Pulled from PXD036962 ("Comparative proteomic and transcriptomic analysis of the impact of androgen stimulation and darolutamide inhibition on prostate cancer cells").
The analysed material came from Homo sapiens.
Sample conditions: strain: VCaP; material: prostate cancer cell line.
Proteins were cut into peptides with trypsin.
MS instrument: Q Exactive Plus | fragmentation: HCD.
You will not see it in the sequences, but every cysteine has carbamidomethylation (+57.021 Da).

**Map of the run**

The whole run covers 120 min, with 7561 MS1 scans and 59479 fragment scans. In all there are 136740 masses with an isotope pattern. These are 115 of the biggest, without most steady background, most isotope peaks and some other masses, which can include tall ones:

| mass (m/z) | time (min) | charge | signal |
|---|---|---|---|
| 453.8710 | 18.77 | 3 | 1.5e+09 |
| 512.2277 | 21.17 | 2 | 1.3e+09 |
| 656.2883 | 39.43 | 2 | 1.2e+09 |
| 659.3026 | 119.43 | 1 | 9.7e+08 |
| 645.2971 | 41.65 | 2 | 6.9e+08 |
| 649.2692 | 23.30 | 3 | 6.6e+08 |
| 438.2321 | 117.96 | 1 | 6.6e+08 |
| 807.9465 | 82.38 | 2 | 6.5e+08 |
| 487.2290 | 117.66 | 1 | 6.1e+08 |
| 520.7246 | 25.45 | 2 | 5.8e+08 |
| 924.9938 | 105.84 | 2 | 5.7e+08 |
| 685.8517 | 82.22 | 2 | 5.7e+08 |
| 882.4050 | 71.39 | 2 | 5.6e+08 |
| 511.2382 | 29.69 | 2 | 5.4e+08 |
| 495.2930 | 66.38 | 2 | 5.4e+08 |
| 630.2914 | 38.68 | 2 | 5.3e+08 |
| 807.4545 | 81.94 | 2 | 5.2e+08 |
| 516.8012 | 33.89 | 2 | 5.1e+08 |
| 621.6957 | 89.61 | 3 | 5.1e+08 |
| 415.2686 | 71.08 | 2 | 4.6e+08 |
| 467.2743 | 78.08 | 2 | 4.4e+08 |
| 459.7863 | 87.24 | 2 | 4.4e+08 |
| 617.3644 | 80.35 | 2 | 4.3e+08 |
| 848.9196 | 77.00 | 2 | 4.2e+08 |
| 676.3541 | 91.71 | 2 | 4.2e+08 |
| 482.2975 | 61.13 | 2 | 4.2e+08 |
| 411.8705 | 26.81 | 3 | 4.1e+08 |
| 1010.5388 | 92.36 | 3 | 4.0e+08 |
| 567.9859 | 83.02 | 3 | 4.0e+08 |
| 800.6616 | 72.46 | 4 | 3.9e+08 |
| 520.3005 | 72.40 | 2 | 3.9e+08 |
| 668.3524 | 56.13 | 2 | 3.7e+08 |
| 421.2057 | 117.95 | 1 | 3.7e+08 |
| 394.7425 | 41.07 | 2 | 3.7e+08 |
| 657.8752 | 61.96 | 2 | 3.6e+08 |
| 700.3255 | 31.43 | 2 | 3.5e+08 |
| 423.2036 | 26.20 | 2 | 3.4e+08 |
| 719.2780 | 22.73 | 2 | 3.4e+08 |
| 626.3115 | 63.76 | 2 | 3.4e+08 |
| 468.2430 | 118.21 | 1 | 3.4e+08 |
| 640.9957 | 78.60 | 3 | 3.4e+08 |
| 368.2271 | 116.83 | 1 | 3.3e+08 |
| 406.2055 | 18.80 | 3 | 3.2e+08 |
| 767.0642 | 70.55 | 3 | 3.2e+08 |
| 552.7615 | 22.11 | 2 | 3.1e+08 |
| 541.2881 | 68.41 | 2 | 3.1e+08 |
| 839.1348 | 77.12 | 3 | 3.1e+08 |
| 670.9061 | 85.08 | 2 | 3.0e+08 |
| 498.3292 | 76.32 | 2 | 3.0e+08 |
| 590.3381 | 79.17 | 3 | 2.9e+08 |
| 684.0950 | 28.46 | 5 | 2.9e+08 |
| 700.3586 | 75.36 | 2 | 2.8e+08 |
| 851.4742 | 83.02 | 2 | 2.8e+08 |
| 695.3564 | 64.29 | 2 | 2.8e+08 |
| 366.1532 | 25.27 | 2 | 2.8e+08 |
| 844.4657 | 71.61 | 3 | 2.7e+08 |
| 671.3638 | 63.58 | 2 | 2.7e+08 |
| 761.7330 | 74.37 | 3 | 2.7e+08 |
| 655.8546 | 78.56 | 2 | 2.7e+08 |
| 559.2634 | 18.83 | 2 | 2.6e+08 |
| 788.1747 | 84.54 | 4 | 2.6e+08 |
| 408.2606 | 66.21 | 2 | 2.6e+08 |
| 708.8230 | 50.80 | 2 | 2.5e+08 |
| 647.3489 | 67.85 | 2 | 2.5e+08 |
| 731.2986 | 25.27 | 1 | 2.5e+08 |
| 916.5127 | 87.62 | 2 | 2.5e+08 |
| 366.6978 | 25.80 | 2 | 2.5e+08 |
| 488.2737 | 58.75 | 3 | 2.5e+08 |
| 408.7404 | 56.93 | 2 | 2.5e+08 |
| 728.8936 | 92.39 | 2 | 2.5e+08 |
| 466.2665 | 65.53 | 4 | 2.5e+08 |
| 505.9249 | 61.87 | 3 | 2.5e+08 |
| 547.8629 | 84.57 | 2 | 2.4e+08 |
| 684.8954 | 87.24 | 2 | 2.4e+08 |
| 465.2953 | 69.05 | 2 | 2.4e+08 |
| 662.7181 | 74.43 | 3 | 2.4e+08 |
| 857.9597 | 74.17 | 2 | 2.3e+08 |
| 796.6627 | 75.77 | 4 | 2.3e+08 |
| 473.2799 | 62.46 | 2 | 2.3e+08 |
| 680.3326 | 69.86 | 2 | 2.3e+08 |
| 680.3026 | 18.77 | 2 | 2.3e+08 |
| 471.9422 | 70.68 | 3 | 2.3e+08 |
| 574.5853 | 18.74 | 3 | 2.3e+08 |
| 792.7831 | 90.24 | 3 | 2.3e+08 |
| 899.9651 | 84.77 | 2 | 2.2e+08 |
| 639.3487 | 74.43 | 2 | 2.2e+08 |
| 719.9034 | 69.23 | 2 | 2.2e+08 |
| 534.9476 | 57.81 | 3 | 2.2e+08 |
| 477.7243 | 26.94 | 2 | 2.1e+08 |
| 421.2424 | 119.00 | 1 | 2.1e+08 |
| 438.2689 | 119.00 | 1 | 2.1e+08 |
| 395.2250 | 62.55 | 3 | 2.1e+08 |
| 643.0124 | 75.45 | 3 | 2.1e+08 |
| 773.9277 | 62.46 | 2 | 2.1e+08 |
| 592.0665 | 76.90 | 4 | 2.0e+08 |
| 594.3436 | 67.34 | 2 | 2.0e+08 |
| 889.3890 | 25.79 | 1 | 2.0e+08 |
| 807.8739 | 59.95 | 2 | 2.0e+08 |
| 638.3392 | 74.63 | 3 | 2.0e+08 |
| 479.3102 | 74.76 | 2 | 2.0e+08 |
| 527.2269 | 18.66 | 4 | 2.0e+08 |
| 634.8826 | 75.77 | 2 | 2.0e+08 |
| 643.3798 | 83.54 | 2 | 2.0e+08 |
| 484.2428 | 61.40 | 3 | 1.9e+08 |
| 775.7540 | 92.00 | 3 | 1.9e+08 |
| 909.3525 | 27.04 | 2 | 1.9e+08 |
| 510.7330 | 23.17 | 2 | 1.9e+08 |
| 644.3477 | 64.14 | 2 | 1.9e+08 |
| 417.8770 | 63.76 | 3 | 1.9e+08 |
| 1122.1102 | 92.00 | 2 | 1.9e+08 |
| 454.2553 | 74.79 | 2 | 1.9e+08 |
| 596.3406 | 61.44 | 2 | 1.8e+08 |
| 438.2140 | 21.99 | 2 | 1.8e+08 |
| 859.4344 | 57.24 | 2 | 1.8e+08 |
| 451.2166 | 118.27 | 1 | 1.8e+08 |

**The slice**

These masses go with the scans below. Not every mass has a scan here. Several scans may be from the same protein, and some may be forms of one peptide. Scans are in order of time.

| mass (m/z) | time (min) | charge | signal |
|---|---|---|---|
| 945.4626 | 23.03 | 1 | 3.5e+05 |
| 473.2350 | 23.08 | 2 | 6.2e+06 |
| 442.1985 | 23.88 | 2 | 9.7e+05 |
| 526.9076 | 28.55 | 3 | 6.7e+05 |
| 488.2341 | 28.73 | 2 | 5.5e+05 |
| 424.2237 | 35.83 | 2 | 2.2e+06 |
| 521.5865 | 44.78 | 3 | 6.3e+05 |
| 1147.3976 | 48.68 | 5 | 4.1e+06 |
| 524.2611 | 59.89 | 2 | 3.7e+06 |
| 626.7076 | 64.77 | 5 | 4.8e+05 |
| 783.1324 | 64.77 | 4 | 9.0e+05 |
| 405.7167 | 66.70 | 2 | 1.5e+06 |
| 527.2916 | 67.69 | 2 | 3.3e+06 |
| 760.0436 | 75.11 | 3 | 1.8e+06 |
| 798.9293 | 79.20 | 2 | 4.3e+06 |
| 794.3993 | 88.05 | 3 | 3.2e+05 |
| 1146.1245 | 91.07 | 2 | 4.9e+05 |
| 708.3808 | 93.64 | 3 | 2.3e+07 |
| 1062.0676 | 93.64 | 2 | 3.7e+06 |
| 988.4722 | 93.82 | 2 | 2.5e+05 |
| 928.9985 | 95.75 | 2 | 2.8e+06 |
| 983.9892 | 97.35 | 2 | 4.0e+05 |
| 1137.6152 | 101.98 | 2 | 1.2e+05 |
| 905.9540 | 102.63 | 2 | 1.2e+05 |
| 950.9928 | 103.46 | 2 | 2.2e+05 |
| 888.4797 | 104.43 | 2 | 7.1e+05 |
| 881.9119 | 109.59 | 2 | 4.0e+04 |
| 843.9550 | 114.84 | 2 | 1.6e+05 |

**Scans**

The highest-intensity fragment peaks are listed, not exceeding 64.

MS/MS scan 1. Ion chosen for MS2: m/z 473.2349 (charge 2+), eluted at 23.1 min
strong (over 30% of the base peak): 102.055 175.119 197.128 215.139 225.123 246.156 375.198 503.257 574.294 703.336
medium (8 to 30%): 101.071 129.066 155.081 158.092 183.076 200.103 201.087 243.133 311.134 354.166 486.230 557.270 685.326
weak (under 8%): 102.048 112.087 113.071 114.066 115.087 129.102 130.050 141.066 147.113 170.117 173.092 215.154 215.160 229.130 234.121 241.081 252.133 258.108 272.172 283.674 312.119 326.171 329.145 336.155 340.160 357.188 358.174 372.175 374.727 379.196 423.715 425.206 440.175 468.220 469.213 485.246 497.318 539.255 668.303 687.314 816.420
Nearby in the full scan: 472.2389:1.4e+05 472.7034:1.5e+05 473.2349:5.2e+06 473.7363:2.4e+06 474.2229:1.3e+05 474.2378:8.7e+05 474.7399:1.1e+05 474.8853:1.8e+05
Proposed peptide: ELEAQEAR
How sure: 99%
Fragment matches: Imm-Q (101.071); a1 (102.055); Imm-R-NH3 (112.087); y1-NH3 (158.092); int. EA-CO (173.092); y1 (175.119); int. EA-H2O (183.076); int. AQ (200.103); int. EA (201.087); a2 (215.139); b2-H2O (225.123); y2-NH3 (229.130); b2 (243.133); y2 (246.156); y4^2 (252.133); int. QE (258.108); int. EAQ-H2O (311.134); int. EAQ (329.145); b3-H2O (354.166); y3-H2O (357.188); y3-NH3 (358.174); b3 (372.175); y3 (375.198); b4-H2O (425.206); y4-H2O (485.246); y4-NH3 (486.230); y4 (503.257); y5-NH3 (557.270); y5 (574.294); y6-H2O (685.326); y6 (703.336); y7 (816.420)

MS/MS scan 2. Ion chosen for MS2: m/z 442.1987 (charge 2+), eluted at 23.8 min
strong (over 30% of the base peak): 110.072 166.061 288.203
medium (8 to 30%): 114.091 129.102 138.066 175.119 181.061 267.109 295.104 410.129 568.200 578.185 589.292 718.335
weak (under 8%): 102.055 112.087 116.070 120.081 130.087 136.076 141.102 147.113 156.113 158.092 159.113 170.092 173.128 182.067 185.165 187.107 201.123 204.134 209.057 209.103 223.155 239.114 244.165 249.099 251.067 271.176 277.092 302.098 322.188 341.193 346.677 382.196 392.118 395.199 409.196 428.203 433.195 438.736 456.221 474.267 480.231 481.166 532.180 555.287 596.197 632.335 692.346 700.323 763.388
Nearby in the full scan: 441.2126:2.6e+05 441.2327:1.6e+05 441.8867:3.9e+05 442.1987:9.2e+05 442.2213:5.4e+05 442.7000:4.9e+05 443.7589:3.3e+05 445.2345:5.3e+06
Proposed peptide: [Formyl]-HEDADIR
How sure: 90%
Fragment matches: Imm-E (102.055); Imm-H (110.072); Imm-R-NH3 (112.087); a1 (138.066); y1-NH3 (158.092); b1 (166.061); y1 (175.119); a2 (267.109); y2-NH3 (271.176); b2-H2O (277.092); y2 (288.203); b2 (295.104); int. DAD (302.098); b3-H2O (392.118); b3 (410.129); precursor-H2O^2 (433.195); y4 (474.267); b4 (481.166); a5 (568.200); b5-H2O (578.185); y5 (589.292); b5 (596.197); y6-H2O (700.323); y6 (718.335)

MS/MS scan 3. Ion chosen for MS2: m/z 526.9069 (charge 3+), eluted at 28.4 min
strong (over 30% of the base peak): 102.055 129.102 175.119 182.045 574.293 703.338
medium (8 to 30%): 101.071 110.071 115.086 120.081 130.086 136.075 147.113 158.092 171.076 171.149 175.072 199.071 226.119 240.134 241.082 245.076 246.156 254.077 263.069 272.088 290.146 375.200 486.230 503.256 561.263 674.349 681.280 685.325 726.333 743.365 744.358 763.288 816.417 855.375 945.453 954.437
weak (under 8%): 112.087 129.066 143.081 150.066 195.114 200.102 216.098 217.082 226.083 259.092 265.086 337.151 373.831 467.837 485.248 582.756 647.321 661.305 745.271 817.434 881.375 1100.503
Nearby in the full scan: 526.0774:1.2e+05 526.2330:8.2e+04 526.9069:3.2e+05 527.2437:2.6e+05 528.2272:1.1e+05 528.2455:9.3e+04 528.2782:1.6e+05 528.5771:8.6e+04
Compared with scan 1, the neutral mass is about 633.24 Da heavier. Shared peaks include scan 1's y1, y2, y3, y4, y5, y6 and y7.
Proposed peptide: DM[Oxidation]NEKELEAQEAR
How sure: 99%
Fragment matches: Imm-Q (101.071); Imm-E (102.055); Imm-R-NH3 (112.087); y1-NH3 (158.092); y1 (175.119); b2-CH4SO (199.071); y2 (246.156); b2 (263.069); y3 (375.200); y4-H2O (485.248); y4-NH3 (486.230); y4 (503.256); y5 (574.293); y6-H2O (685.325); y6 (703.338); b6-H2O (745.271); b6 (763.288); y7 (816.417); y8 (945.453)

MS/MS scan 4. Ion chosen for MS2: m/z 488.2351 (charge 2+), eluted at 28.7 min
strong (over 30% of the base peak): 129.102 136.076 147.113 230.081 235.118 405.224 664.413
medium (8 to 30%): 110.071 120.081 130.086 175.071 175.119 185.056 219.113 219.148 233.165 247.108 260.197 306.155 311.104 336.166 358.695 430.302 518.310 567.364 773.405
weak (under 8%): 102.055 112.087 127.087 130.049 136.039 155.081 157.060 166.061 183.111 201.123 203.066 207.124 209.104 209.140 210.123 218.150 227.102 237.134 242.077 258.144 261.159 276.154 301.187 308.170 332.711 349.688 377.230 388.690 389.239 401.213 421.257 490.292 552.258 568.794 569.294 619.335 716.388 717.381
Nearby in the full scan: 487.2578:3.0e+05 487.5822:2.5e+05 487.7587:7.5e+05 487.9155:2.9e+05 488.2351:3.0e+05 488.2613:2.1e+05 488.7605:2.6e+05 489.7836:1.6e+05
Proposed peptide: DSGPETLEK
How sure: 99%
Fragment matches: Imm-E (102.055); y1-H2O (129.102); y1-NH3 (130.086); y1 (147.113); a2 (175.071); b2-H2O (185.056); b2 (203.066); y4-NH3^2 (237.134); b3-H2O (242.077); y2-H2O (258.144); y2 (276.154); y6-H2O^2 (349.688); y6^2 (358.695); y3 (389.239); y4 (490.292); y5 (619.335); y6 (716.388); y7 (773.405)

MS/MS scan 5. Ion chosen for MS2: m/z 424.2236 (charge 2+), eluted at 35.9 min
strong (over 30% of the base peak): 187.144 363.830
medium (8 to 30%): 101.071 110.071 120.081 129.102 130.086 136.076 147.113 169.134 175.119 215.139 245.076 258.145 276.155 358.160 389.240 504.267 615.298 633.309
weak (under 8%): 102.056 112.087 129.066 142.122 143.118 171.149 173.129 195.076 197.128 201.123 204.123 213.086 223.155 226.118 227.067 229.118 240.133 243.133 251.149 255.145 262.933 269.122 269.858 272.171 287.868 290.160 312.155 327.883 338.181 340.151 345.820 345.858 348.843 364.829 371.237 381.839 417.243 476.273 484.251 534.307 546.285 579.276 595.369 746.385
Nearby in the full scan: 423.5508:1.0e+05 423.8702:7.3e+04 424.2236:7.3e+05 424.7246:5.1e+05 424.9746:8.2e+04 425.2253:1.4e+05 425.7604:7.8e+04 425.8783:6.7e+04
Proposed peptide: TLEDIEK
How sure: 50%
Not ruled out: TLEDLEK (50%)
These differ only by I and L, which have the same mass.
Fragment matches (first sequence): Imm-E (102.056); y1-H2O (129.102); y1-NH3 (130.086); y1 (147.113); a2 (187.144); b2-H2O (197.128); int. DI-CO (201.123); b2 (215.139); int. ED-H2O (227.067); int. DI (229.118); int. LE (243.133); int. ED (245.076); y2-H2O (258.145); y2 (276.155); int. LED-H2O (340.151); int. LED (358.160); y3 (389.240); y4 (504.267); y5-H2O (615.298); y5 (633.309)

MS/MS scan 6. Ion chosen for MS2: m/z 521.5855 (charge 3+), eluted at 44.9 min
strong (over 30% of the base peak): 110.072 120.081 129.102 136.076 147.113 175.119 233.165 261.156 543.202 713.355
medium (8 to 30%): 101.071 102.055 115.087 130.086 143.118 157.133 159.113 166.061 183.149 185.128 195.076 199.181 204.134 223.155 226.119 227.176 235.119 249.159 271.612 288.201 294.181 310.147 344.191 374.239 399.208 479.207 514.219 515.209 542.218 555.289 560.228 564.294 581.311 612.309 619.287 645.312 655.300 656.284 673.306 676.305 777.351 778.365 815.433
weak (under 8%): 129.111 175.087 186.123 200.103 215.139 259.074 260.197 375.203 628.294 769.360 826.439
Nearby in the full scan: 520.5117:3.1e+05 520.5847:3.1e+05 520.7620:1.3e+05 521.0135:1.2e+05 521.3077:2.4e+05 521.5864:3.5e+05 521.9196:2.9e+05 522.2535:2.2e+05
Proposed peptide: QM[Oxidation]FHIITGPNM[Oxidation]GGK
How sure: 99%
Fragment matches: a1 (101.071); Imm-H (110.072); Imm-F (120.081); y1-H2O (129.102); y1-NH3 (130.086); y1 (147.113); y2-H2O (186.123); int. II-CO (199.181); y2 (204.134); int. IT (215.139); int. II (227.176); b2-NH3 (259.074); y3 (261.156); b4-H2O^2 (271.612); y6^2 (310.147); y4-CH4SO (344.191); b4-H2O (542.218); b4-NH3 (543.202); y6-CH4SO (555.289); b4 (560.228); y7-CH4SO (612.309); y6 (619.287); b5-H2O (655.300); b5-NH3 (656.284); b5 (673.306); y7 (676.305); y8-CH4SO (713.355); b6-NH3 (769.360); y8 (777.351); y9-CH4SO (826.439)

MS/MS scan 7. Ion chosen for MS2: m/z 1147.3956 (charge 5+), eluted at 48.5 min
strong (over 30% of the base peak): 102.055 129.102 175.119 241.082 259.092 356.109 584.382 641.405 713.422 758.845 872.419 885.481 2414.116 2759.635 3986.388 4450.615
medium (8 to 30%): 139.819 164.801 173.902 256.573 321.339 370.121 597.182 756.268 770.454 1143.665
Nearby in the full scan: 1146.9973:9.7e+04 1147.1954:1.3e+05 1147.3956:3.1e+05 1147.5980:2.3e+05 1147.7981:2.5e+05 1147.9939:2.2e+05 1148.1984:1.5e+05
Proposed peptide: no confident match

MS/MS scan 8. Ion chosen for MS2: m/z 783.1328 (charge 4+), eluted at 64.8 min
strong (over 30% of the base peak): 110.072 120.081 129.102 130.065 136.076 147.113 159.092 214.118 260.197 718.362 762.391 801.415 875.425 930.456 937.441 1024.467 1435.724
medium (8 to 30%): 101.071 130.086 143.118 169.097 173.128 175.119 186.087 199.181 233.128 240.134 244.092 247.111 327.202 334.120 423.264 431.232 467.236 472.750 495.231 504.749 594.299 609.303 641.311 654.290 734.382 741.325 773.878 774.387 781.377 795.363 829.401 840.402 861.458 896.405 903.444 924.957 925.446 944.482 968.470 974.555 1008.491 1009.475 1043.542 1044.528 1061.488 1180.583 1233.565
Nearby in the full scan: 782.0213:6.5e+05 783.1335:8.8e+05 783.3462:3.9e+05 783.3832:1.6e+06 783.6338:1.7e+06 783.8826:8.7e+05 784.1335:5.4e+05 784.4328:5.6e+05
Proposed peptide: DKNHPAVVM[Oxidation]WSVANEPASHLESAGYYLK
How sure: 99%
Fragment matches: Imm-H (110.072); y1-H2O (129.102); y1-NH3 (130.086); Imm-Y (136.076); y1 (147.113); Imm-W (159.092); int. PA (169.097); int. AN (186.087); int. NE (244.092); int. VM[Oxidation] (247.111); y2 (260.197); int. M[Oxidation]W (334.120); y3 (423.264); b8^2 (431.232); a4 (467.236); b4 (495.231); b9^2 (504.749); b11^2 (641.311); y13^2 (718.362); b7 (762.391); y14-H2O^2 (773.878); y7 (801.415); b8 (861.458); y16^2 (875.425); y17^2 (924.957); y8 (930.456); y18^2 (968.470); b9 (1008.491); y9 (1043.542); y13 (1435.724)

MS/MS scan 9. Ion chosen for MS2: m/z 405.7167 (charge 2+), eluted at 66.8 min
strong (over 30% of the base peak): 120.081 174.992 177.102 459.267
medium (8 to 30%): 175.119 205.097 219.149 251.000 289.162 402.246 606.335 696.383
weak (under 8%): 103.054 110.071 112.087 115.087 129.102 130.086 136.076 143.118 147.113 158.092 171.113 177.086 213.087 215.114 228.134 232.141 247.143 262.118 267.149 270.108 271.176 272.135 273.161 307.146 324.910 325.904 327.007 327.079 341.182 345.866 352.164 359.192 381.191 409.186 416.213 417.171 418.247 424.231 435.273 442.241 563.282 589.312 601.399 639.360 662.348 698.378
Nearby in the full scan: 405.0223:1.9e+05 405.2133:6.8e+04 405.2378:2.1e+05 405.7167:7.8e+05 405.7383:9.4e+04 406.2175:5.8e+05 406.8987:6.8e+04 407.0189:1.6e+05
Proposed peptide: GFFGLGGR
How sure: 99%
Fragment matches: Imm-R-NH3 (112.087); Imm-F (120.081); int. GL-CO (143.118); y1-NH3 (158.092); int. GL (171.113); y1 (175.119); a2 (177.102); b2 (205.097); y2-NH3 (215.114); int. GLG (228.134); y2 (232.141); y3-NH3 (272.135); y3 (289.162); b3 (352.164); a4 (381.191); y4 (402.246); b4 (409.186); y5-NH3 (442.241); y5 (459.267); y6-NH3 (589.312); y6 (606.335)

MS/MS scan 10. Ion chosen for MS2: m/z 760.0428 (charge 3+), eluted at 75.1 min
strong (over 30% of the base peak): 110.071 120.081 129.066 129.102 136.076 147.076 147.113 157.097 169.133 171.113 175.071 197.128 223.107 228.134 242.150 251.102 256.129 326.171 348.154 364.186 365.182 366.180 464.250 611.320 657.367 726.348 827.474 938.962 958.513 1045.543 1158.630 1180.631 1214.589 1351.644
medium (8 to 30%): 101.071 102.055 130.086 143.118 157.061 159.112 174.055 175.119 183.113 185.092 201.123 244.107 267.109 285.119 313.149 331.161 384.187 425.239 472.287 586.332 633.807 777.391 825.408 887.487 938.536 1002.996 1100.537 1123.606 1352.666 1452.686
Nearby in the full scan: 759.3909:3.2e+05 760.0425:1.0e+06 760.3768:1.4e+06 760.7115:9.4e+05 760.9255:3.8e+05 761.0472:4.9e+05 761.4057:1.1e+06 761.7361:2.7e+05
Proposed peptide: SSVGAPVEVTHNFQVDFVW[Dioxidation]K
How sure: 90%
Fragment matches: Imm-Q (101.071); Imm-E (102.055); Imm-H (110.071); Imm-F (120.081); y1-H2O (129.102); y1-NH3 (130.086); a2 (147.076); y1 (147.113); b2-H2O (157.061); b2 (175.071); int. VGA (228.134); b3-H2O (256.129); b4-H2O (313.149); int. PVE (326.171); b4 (331.161); y2-NH3 (348.154); y2 (365.182); b5-H2O (384.187); int. PVEV (425.239); y3 (464.250); y4 (611.320); y5 (726.348); y6 (825.408); y15^2 (938.962); y17^2 (1002.996); y8 (1100.537); y9 (1214.589); y10 (1351.644); y11 (1452.686)

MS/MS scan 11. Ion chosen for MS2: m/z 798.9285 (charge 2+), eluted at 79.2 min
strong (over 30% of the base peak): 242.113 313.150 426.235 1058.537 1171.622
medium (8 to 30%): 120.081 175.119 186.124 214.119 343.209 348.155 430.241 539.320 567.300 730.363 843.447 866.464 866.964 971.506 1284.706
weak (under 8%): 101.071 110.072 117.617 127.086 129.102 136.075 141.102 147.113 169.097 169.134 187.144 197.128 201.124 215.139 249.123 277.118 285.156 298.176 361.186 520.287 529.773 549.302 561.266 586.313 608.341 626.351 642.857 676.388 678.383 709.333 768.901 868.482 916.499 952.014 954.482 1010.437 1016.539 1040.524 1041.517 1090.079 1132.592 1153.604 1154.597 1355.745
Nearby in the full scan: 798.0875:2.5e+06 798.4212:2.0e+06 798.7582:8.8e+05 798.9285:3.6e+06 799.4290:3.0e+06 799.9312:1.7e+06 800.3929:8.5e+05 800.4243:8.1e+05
Proposed peptide: [Formyl]-NVALLSQLYHSPAR
How sure: 90%
Fragment matches: Imm-Q (101.071); Imm-H (110.072); Imm-Y (136.075); int. PA-CO (141.102); int. PA (169.097); y1 (175.119); int. LS (201.124); a2 (214.119); b2 (242.113); a3 (285.156); b3 (313.150); y3 (343.209); b4 (426.235); y4 (430.241); y9^2 (529.773); b5 (539.320); y5 (567.300); y10^2 (586.313); b6-H2O (608.341); b6 (626.351); y11^2 (642.857); y6 (730.363); y7 (843.447); y8-NH3 (954.482); y8 (971.506); y9-H2O (1040.524); y9-NH3 (1041.517); y9 (1058.537); y10-H2O (1153.604); y10-NH3 (1154.597); y10 (1171.622); y11 (1284.706); y12 (1355.745)

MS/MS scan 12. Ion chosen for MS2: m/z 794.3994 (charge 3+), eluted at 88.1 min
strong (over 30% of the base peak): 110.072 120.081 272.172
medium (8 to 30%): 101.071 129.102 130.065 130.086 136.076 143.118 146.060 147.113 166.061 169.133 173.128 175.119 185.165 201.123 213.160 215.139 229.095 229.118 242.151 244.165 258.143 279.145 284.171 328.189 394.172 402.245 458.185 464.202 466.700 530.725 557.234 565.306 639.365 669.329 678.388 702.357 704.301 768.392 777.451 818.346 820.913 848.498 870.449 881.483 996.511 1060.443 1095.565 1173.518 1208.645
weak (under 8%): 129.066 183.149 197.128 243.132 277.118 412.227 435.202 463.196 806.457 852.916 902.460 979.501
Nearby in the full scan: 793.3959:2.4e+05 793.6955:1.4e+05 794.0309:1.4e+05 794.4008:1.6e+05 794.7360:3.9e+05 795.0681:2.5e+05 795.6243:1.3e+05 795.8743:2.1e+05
Proposed peptide: [Formyl]-HIDYFNNQIIVDLVEQQHK
How sure: 90%
Fragment matches: Imm-Q (101.071); Imm-H (110.072); Imm-F (120.081); y1-H2O (129.102); y1-NH3 (130.086); Imm-Y (136.076); y1 (147.113); b1 (166.061); int. IV-CO (185.165); int. ID-CO (201.123); int. IV (213.160); int. ID (229.118); int. QI (242.151); b2 (279.145); y2 (284.171); b3 (394.172); y3 (412.227); b7-NH3^2 (458.185); b7^2 (466.700); b8^2 (530.725); b4 (557.234); y5 (669.329); b5 (704.301); y6 (768.392); b6 (818.346); y7 (881.483); y8 (996.511); b8 (1060.443); y9 (1095.565); b9 (1173.518); y10 (1208.645)

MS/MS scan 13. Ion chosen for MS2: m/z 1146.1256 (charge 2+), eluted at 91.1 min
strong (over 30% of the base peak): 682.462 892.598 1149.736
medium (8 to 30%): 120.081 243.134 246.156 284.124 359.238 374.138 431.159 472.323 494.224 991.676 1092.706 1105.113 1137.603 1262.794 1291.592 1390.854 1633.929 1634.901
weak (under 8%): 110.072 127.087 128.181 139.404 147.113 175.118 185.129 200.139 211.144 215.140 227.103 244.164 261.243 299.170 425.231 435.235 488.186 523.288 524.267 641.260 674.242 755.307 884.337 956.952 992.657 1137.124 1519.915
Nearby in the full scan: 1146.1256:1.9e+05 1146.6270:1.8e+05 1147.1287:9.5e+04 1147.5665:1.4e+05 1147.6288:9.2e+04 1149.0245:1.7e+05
Proposed peptide: QVGPEM[Oxidation]GGEQLGTVPLPILLAR
How sure: 99%
Fragment matches: y1 (175.118); int. LA (185.129); a2 (200.139); int. PL (211.144); int. PE (227.103); y2 (246.156); int. GPE (284.124); int. QLG (299.170); y3 (359.238); int. PEM[Oxidation] (374.138); int. GPEM[Oxidation] (431.159); y4 (472.323); b5-NH3 (494.224); b6-NH3 (641.260); y6 (682.462); b8-NH3 (755.307); b9-NH3 (884.337); y8 (892.598); y9 (991.676); y10 (1092.706); precursor-H2O^2 (1137.124); precursor-NH3^2 (1137.603); y11 (1149.736); y13 (1390.854); y14 (1519.915)

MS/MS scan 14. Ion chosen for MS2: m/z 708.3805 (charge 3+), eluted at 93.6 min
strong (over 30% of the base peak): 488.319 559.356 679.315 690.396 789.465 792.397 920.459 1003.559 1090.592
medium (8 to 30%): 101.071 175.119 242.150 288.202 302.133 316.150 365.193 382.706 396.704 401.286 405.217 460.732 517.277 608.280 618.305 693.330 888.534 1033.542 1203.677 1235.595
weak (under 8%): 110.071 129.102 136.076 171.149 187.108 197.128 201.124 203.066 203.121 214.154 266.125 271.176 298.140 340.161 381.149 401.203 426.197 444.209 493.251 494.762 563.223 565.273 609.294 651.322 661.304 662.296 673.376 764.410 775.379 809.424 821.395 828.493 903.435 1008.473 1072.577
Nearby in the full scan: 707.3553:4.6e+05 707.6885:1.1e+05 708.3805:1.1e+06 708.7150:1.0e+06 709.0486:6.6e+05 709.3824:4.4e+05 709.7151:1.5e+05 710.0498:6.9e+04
Proposed peptide: VQHQDALQISDVVMASLLR
How sure: 99%
Fragment matches: Imm-Q (101.071); Imm-H (110.071); y1 (175.119); int. IS (201.124); int. SD (203.066); int. LQ-CO (214.154); int. LQ (242.150); int. QH (266.125); y2-NH3 (271.176); y2 (288.202); int. ISD-H2O (298.140); int. SDV (302.133); int. ISD (316.150); b6^2 (340.161); b3 (365.193); int. HQD (381.149); b7^2 (396.704); int. SDVV (401.203); y3 (401.286); int. QISD (444.209); b8^2 (460.732); y4 (488.319); b4 (493.251); b9^2 (517.277); y5 (559.356); b5 (608.280); b11-H2O^2 (609.294); b11^2 (618.305); a6 (651.322); b6-H2O (661.304); y6-NH3 (673.376); b6 (679.315); y6 (690.396); b7-NH3 (775.379); y7 (789.465); b7 (792.397); y8 (888.534); b8-NH3 (903.435); b8 (920.459); y9 (1003.559); b9 (1033.542); y10-H2O (1072.577); y10 (1090.592); y11 (1203.677); b11 (1235.595)

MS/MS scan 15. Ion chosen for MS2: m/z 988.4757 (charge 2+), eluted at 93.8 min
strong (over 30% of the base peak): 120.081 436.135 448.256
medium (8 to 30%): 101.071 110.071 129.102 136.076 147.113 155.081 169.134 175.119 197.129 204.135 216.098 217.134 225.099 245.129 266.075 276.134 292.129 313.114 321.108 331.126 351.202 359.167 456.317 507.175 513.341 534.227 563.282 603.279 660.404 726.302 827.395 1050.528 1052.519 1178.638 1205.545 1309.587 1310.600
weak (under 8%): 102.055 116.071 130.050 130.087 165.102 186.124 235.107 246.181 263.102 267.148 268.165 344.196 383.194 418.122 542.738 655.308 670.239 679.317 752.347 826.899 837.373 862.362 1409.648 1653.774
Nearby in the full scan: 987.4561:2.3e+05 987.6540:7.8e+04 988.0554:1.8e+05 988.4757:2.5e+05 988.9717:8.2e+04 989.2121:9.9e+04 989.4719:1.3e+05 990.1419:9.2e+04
Proposed peptide: [Formyl]-YEDAYQYQNIFGPLVK
How sure: 85%
Not ruled out: another sequence or form (15%)
Fragment matches: Imm-Q (101.071); Imm-E (102.055); Imm-F (120.081); y1-H2O (129.102); y1-NH3 (130.087); Imm-Y (136.076); y1 (147.113); y2 (246.181); int. GPL (268.165); b2 (321.108); b3-H2O (418.122); b3 (436.135); y4 (456.317); b4 (507.175); y5 (513.341); int. QYQN (534.227); y6 (660.404); b5 (670.239); y10 (1178.638)

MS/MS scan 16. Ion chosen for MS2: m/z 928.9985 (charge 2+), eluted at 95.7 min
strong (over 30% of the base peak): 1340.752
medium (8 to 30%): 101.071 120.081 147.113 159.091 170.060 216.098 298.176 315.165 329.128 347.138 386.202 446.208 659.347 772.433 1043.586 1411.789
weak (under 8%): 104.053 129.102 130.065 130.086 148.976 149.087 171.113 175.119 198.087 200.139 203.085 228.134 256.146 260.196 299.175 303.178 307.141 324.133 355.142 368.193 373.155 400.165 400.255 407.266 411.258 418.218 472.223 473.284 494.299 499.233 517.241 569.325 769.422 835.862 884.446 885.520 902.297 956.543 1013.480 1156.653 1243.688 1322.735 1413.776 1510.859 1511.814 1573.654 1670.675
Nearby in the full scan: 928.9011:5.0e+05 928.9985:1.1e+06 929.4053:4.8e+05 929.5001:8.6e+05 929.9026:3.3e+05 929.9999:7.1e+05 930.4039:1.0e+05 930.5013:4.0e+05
Proposed peptide: MSQVAPSLSALIGEAVGAR
How sure: 99%
Fragment matches: Imm-Q (101.071); Imm-M (104.053); int. VA (171.113); y1 (175.119); int. SQ-H2O (198.087); int. QV-CO (200.139); int. SQ (216.098); int. QV (228.134); int. PSL (298.176); y3 (303.178); int. SQV (315.165); b3-H2O (329.128); b3 (347.138); int. SQVA (386.202); b4 (446.208); y5 (473.284); b5-H2O (499.233); b5 (517.241); y7 (659.347); y8 (772.433); y9 (885.520); y10 (956.543); y11 (1043.586); y12 (1156.653); y13 (1243.688); y14-H2O (1322.735); y14 (1340.752); y15 (1411.789); y16 (1510.859)

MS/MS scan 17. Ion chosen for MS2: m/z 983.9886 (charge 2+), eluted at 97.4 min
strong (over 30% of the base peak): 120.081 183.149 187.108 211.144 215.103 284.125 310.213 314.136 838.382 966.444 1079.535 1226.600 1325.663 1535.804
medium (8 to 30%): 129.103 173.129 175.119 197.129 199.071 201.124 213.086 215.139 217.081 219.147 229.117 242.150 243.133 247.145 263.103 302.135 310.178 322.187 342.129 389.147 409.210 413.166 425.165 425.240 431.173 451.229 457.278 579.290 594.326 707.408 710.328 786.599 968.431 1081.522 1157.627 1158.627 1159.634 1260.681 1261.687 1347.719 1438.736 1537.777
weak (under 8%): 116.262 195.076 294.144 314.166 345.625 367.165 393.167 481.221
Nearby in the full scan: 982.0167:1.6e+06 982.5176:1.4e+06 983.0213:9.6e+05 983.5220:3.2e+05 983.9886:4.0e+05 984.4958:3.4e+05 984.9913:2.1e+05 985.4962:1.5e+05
Proposed peptide: DVSEPIVFLQQMQEFR as its M+1 isotope
How sure: 99%
Fragment matches: Imm-F (120.081); y1 (175.119); int. PI-CO (183.149); a2 (187.108); int. SE-H2O (199.071); int. PI (211.144); b2 (215.103); int. SE (217.081); int. VF-CO (219.147); int. LQ (242.150); int. VF (247.145); b3-H2O (284.125); b3 (302.135); int. PIV (310.213); int. SEP (314.136); y2 (322.187); int. MQE (389.147); b4-H2O (413.166); b4 (431.173); y3 (451.229); int. PIVF (457.278); y4 (579.290); y5 (710.328); y6 (838.382); y7 (966.444); y8 (1079.535); y9 (1226.600); y10 (1325.663); y11 (1438.736); y12 (1535.804)

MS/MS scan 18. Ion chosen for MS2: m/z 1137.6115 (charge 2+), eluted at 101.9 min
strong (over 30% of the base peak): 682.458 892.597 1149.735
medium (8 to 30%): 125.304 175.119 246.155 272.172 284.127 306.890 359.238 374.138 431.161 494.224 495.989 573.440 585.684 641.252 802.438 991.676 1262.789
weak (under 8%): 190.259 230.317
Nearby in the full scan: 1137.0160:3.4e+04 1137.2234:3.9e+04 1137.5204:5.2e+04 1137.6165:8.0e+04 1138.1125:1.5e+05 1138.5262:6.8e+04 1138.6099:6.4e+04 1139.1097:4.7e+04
Compared with scan 13, this peptide measures about 17.03 Da lighter. Shared peaks include scan 13's y1, y2, y3, y6, y8 and y11.
Proposed peptide: [Gln->pyro-Glu]-QVGPEM[Oxidation]GGEQLGTVPLPILLAR
How sure: 90%
Fragment matches: y1 (175.119); y2 (246.155); y3 (359.238); int. PEM[Oxidation] (374.138); int. GPEM[Oxidation] (431.161); b5 (494.224); y6 (682.458); y8 (892.597); y11 (1149.735)

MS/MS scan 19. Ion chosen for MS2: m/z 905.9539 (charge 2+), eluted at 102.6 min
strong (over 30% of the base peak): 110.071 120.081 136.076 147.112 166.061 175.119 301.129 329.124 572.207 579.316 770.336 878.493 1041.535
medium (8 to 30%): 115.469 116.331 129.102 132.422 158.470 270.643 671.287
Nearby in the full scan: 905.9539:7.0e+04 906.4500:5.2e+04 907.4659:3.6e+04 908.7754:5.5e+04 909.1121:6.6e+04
Proposed peptide: [Formyl]-HYAGDVVYSVIGFIDK
How sure: 80%
Not ruled out: another sequence or form (20%)
Fragment matches: Imm-H (110.071); Imm-F (120.081); y1-H2O (129.102); Imm-Y (136.076); y1 (147.112); b1 (166.061); a2 (301.129); b2 (329.124); b5 (572.207); y5 (579.316); b6 (671.287); b7 (770.336); y8 (878.493)

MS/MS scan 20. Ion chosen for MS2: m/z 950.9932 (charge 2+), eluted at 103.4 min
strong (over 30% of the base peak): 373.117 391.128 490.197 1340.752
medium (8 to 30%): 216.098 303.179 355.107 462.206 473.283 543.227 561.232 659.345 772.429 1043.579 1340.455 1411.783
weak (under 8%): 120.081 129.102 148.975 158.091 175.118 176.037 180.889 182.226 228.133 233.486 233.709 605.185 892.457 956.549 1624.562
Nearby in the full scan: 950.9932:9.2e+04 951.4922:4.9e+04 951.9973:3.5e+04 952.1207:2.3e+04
Compared with scan 16, the neutral mass is about 43.99 Da heavier. Recurring here: scan 16's y3, y5, y7, y8, y10, y11, y14 and y15. Moved by the same mass: that scan's b3 to 391.128, b4 to 490.197, b5 to 561.232.
Proposed peptide: [Formyl]-M[Oxidation]SQVAPSLSALIGEAVGAR
How sure: 90%
Fragment matches: y1-NH3 (158.091); y1 (175.118); b1 (176.037); int. SQ (216.098); int. QV (228.133); y3 (303.179); b3-H2O (373.117); b3 (391.128); y5 (473.283); b4 (490.197); b5-H2O (543.227); b5 (561.232); y7 (659.345); y8 (772.429); y10 (956.549); y11 (1043.579); y14 (1340.752); y15 (1411.783)

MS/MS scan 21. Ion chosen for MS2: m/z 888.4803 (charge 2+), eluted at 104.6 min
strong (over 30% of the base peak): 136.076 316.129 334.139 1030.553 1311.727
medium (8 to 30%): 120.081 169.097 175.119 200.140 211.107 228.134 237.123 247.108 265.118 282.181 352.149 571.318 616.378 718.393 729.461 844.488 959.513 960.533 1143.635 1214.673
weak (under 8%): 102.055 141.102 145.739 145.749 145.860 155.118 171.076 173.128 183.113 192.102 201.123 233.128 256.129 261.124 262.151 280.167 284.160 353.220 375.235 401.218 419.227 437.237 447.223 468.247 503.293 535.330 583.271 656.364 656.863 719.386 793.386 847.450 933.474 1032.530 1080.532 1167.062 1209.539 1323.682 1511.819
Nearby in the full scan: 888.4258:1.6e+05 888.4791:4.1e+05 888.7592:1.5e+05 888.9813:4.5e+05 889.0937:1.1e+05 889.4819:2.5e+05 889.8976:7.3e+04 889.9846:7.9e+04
Proposed peptide: YTSLPALADDILQLSR
How sure: 99%
Fragment matches: Imm-Y (136.076); int. PA-CO (141.102); int. PA (169.097); int. SL-CO (173.128); y1 (175.119); int. SL-H2O (183.113); int. SL (201.123); a2 (237.123); b2-H2O (247.108); y2 (262.151); b2 (265.118); int. LPA (282.181); b3-H2O (334.139); b3 (352.149); int. PALA (353.220); y3 (375.235); b4-H2O (447.223); int. PALAD (468.247); y4 (503.293); int. PALADD (583.271); y5 (616.378); y12^2 (656.364); y12^2 iso1 (656.863); y6 (729.461); y7 (844.488); y8 (959.513); y9 (1030.553); y10 (1143.635); y11 (1214.673); y12 (1311.727)

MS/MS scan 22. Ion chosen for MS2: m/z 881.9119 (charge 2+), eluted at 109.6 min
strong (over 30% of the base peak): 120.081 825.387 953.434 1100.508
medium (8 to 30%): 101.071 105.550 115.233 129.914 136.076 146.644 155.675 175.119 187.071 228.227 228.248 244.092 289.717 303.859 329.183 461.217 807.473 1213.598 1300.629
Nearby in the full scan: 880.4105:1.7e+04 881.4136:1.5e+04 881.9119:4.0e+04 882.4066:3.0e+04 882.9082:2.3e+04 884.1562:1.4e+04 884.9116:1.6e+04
Proposed peptide: DAFESLFQSFETWR
How sure: 90%
Fragment matches: Imm-Q (101.071); Imm-F (120.081); y1 (175.119); b2 (187.071); y6 (825.387); y8 (1100.508); y9 (1213.598); y10 (1300.629)

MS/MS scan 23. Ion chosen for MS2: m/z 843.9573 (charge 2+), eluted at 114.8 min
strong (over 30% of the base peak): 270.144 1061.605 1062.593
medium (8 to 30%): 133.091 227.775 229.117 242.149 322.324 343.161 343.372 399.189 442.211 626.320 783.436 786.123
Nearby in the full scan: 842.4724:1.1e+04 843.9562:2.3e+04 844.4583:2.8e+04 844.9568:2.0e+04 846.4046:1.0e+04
Proposed peptide: [Formyl]-AAVENLPTFLVELSR
How sure: 40%
Not ruled out: another sequence or form (60%)
Fragment matches: int. VE (229.117); a3 (242.149); b3 (270.144); int. VEN (343.161); b4 (399.189); b6 (626.320); y9 (1061.605)

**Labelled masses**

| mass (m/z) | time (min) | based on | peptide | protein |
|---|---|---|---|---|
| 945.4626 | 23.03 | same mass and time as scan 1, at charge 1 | ELEAQEAR | PAF1 |
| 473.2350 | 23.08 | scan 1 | ELEAQEAR | PAF1 |
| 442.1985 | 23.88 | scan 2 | [Formyl]-HEDADIR | GUSB |
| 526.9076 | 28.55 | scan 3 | DM[Oxidation]NEKELEAQEAR | PAF1 |
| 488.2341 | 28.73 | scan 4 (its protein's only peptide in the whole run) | DSGPETLEK | JMY (rests on one peptide) |
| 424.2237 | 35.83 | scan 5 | TLEDIEK (I or L uncertain) | UPF1 (or a close relative) |
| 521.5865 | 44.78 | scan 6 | QM[Oxidation]FHIITGPNM[Oxidation]GGK | MSH2 |
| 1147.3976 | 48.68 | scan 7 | no label | - |
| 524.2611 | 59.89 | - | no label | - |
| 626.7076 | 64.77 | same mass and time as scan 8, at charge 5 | DKNHPAVVM[Oxidation]WSVANEPASHLESAGYYLK | GUSB |
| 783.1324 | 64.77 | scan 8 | DKNHPAVVM[Oxidation]WSVANEPASHLESAGYYLK | GUSB |
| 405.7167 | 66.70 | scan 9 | GFFGLGGR | PSMB5 |
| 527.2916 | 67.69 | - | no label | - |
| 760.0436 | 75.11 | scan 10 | SSVGAPVEVTHNFQVDFVW[Dioxidation]K | UPF1 |
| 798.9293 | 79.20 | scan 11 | [Formyl]-NVALLSQLYHSPAR | ELAVL1 |
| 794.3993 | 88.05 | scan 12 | [Formyl]-HIDYFNNQIIVDLVEQQHK | MYO1D |
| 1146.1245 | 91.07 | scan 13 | QVGPEM[Oxidation]GGEQLGTVPLPILLAR | MIGA2 |
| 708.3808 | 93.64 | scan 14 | VQHQDALQISDVVMASLLR | KPNB1 |
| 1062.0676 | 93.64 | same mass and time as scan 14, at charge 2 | VQHQDALQISDVVMASLLR | KPNB1 |
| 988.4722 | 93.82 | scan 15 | [Formyl]-YEDAYQYQNIFGPLVK | UPF1 |
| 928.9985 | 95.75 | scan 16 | MSQVAPSLSALIGEAVGAR | NOP56 |
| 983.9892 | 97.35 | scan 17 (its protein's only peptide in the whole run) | DVSEPIVFLQQMQEFR as its M+1 isotope | TRIM13 (rests on one peptide) |
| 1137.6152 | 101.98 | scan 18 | [Gln->pyro-Glu]-QVGPEM[Oxidation]GGEQLGTVPLPILLAR | MIGA2 |
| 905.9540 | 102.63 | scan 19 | [Formyl]-HYAGDVVYSVIGFIDK (uncertain) | MYO1D, if the peptide is right |
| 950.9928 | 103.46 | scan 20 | [Formyl]-M[Oxidation]SQVAPSLSALIGEAVGAR | NOP56 |
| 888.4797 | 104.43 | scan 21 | YTSLPALADDILQLSR | MIGA2 |
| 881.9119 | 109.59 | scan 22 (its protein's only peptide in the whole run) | DAFESLFQSFETWR | TRIM13 (rests on one peptide) |
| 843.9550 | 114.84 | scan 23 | [Formyl]-AAVENLPTFLVELSR (only a guess) | KPNB1, if the peptide is right |

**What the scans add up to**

- Scans 1 and 3: 2 peptides of RNA polymerase II-associated factor 1 homolog (PAF1, Q8N7H5). These scans cover residues 355-367 of its 531 residues.
- Scans 2 and 8: 2 peptides of Beta-glucuronidase (GUSB, P08236). These scans cover residues 351-357 and 437-464 of its 651 residues.
- Scans 5, 10 and 15: 3 peptides of Regulator of nonsense transcripts 1 (UPF1, Q92900). These scans cover residues 276-282, 296-311 and 408-427 of its 1129 residues. 1 of the peptides could also come from a close relative.
- Scans 13, 18 and 21: 2 peptides of Mitoguardin 2 (MIGA2, Q7L4E1). These scans cover residues 74-95 and 543-558 of its 593 residues.
- Scans 17 and 22: 2 peptides of E3 ubiquitin-protein ligase TRIM13 (TRIM13, O60858). These scans cover residues 140-153 and 241-256 of its 407 residues.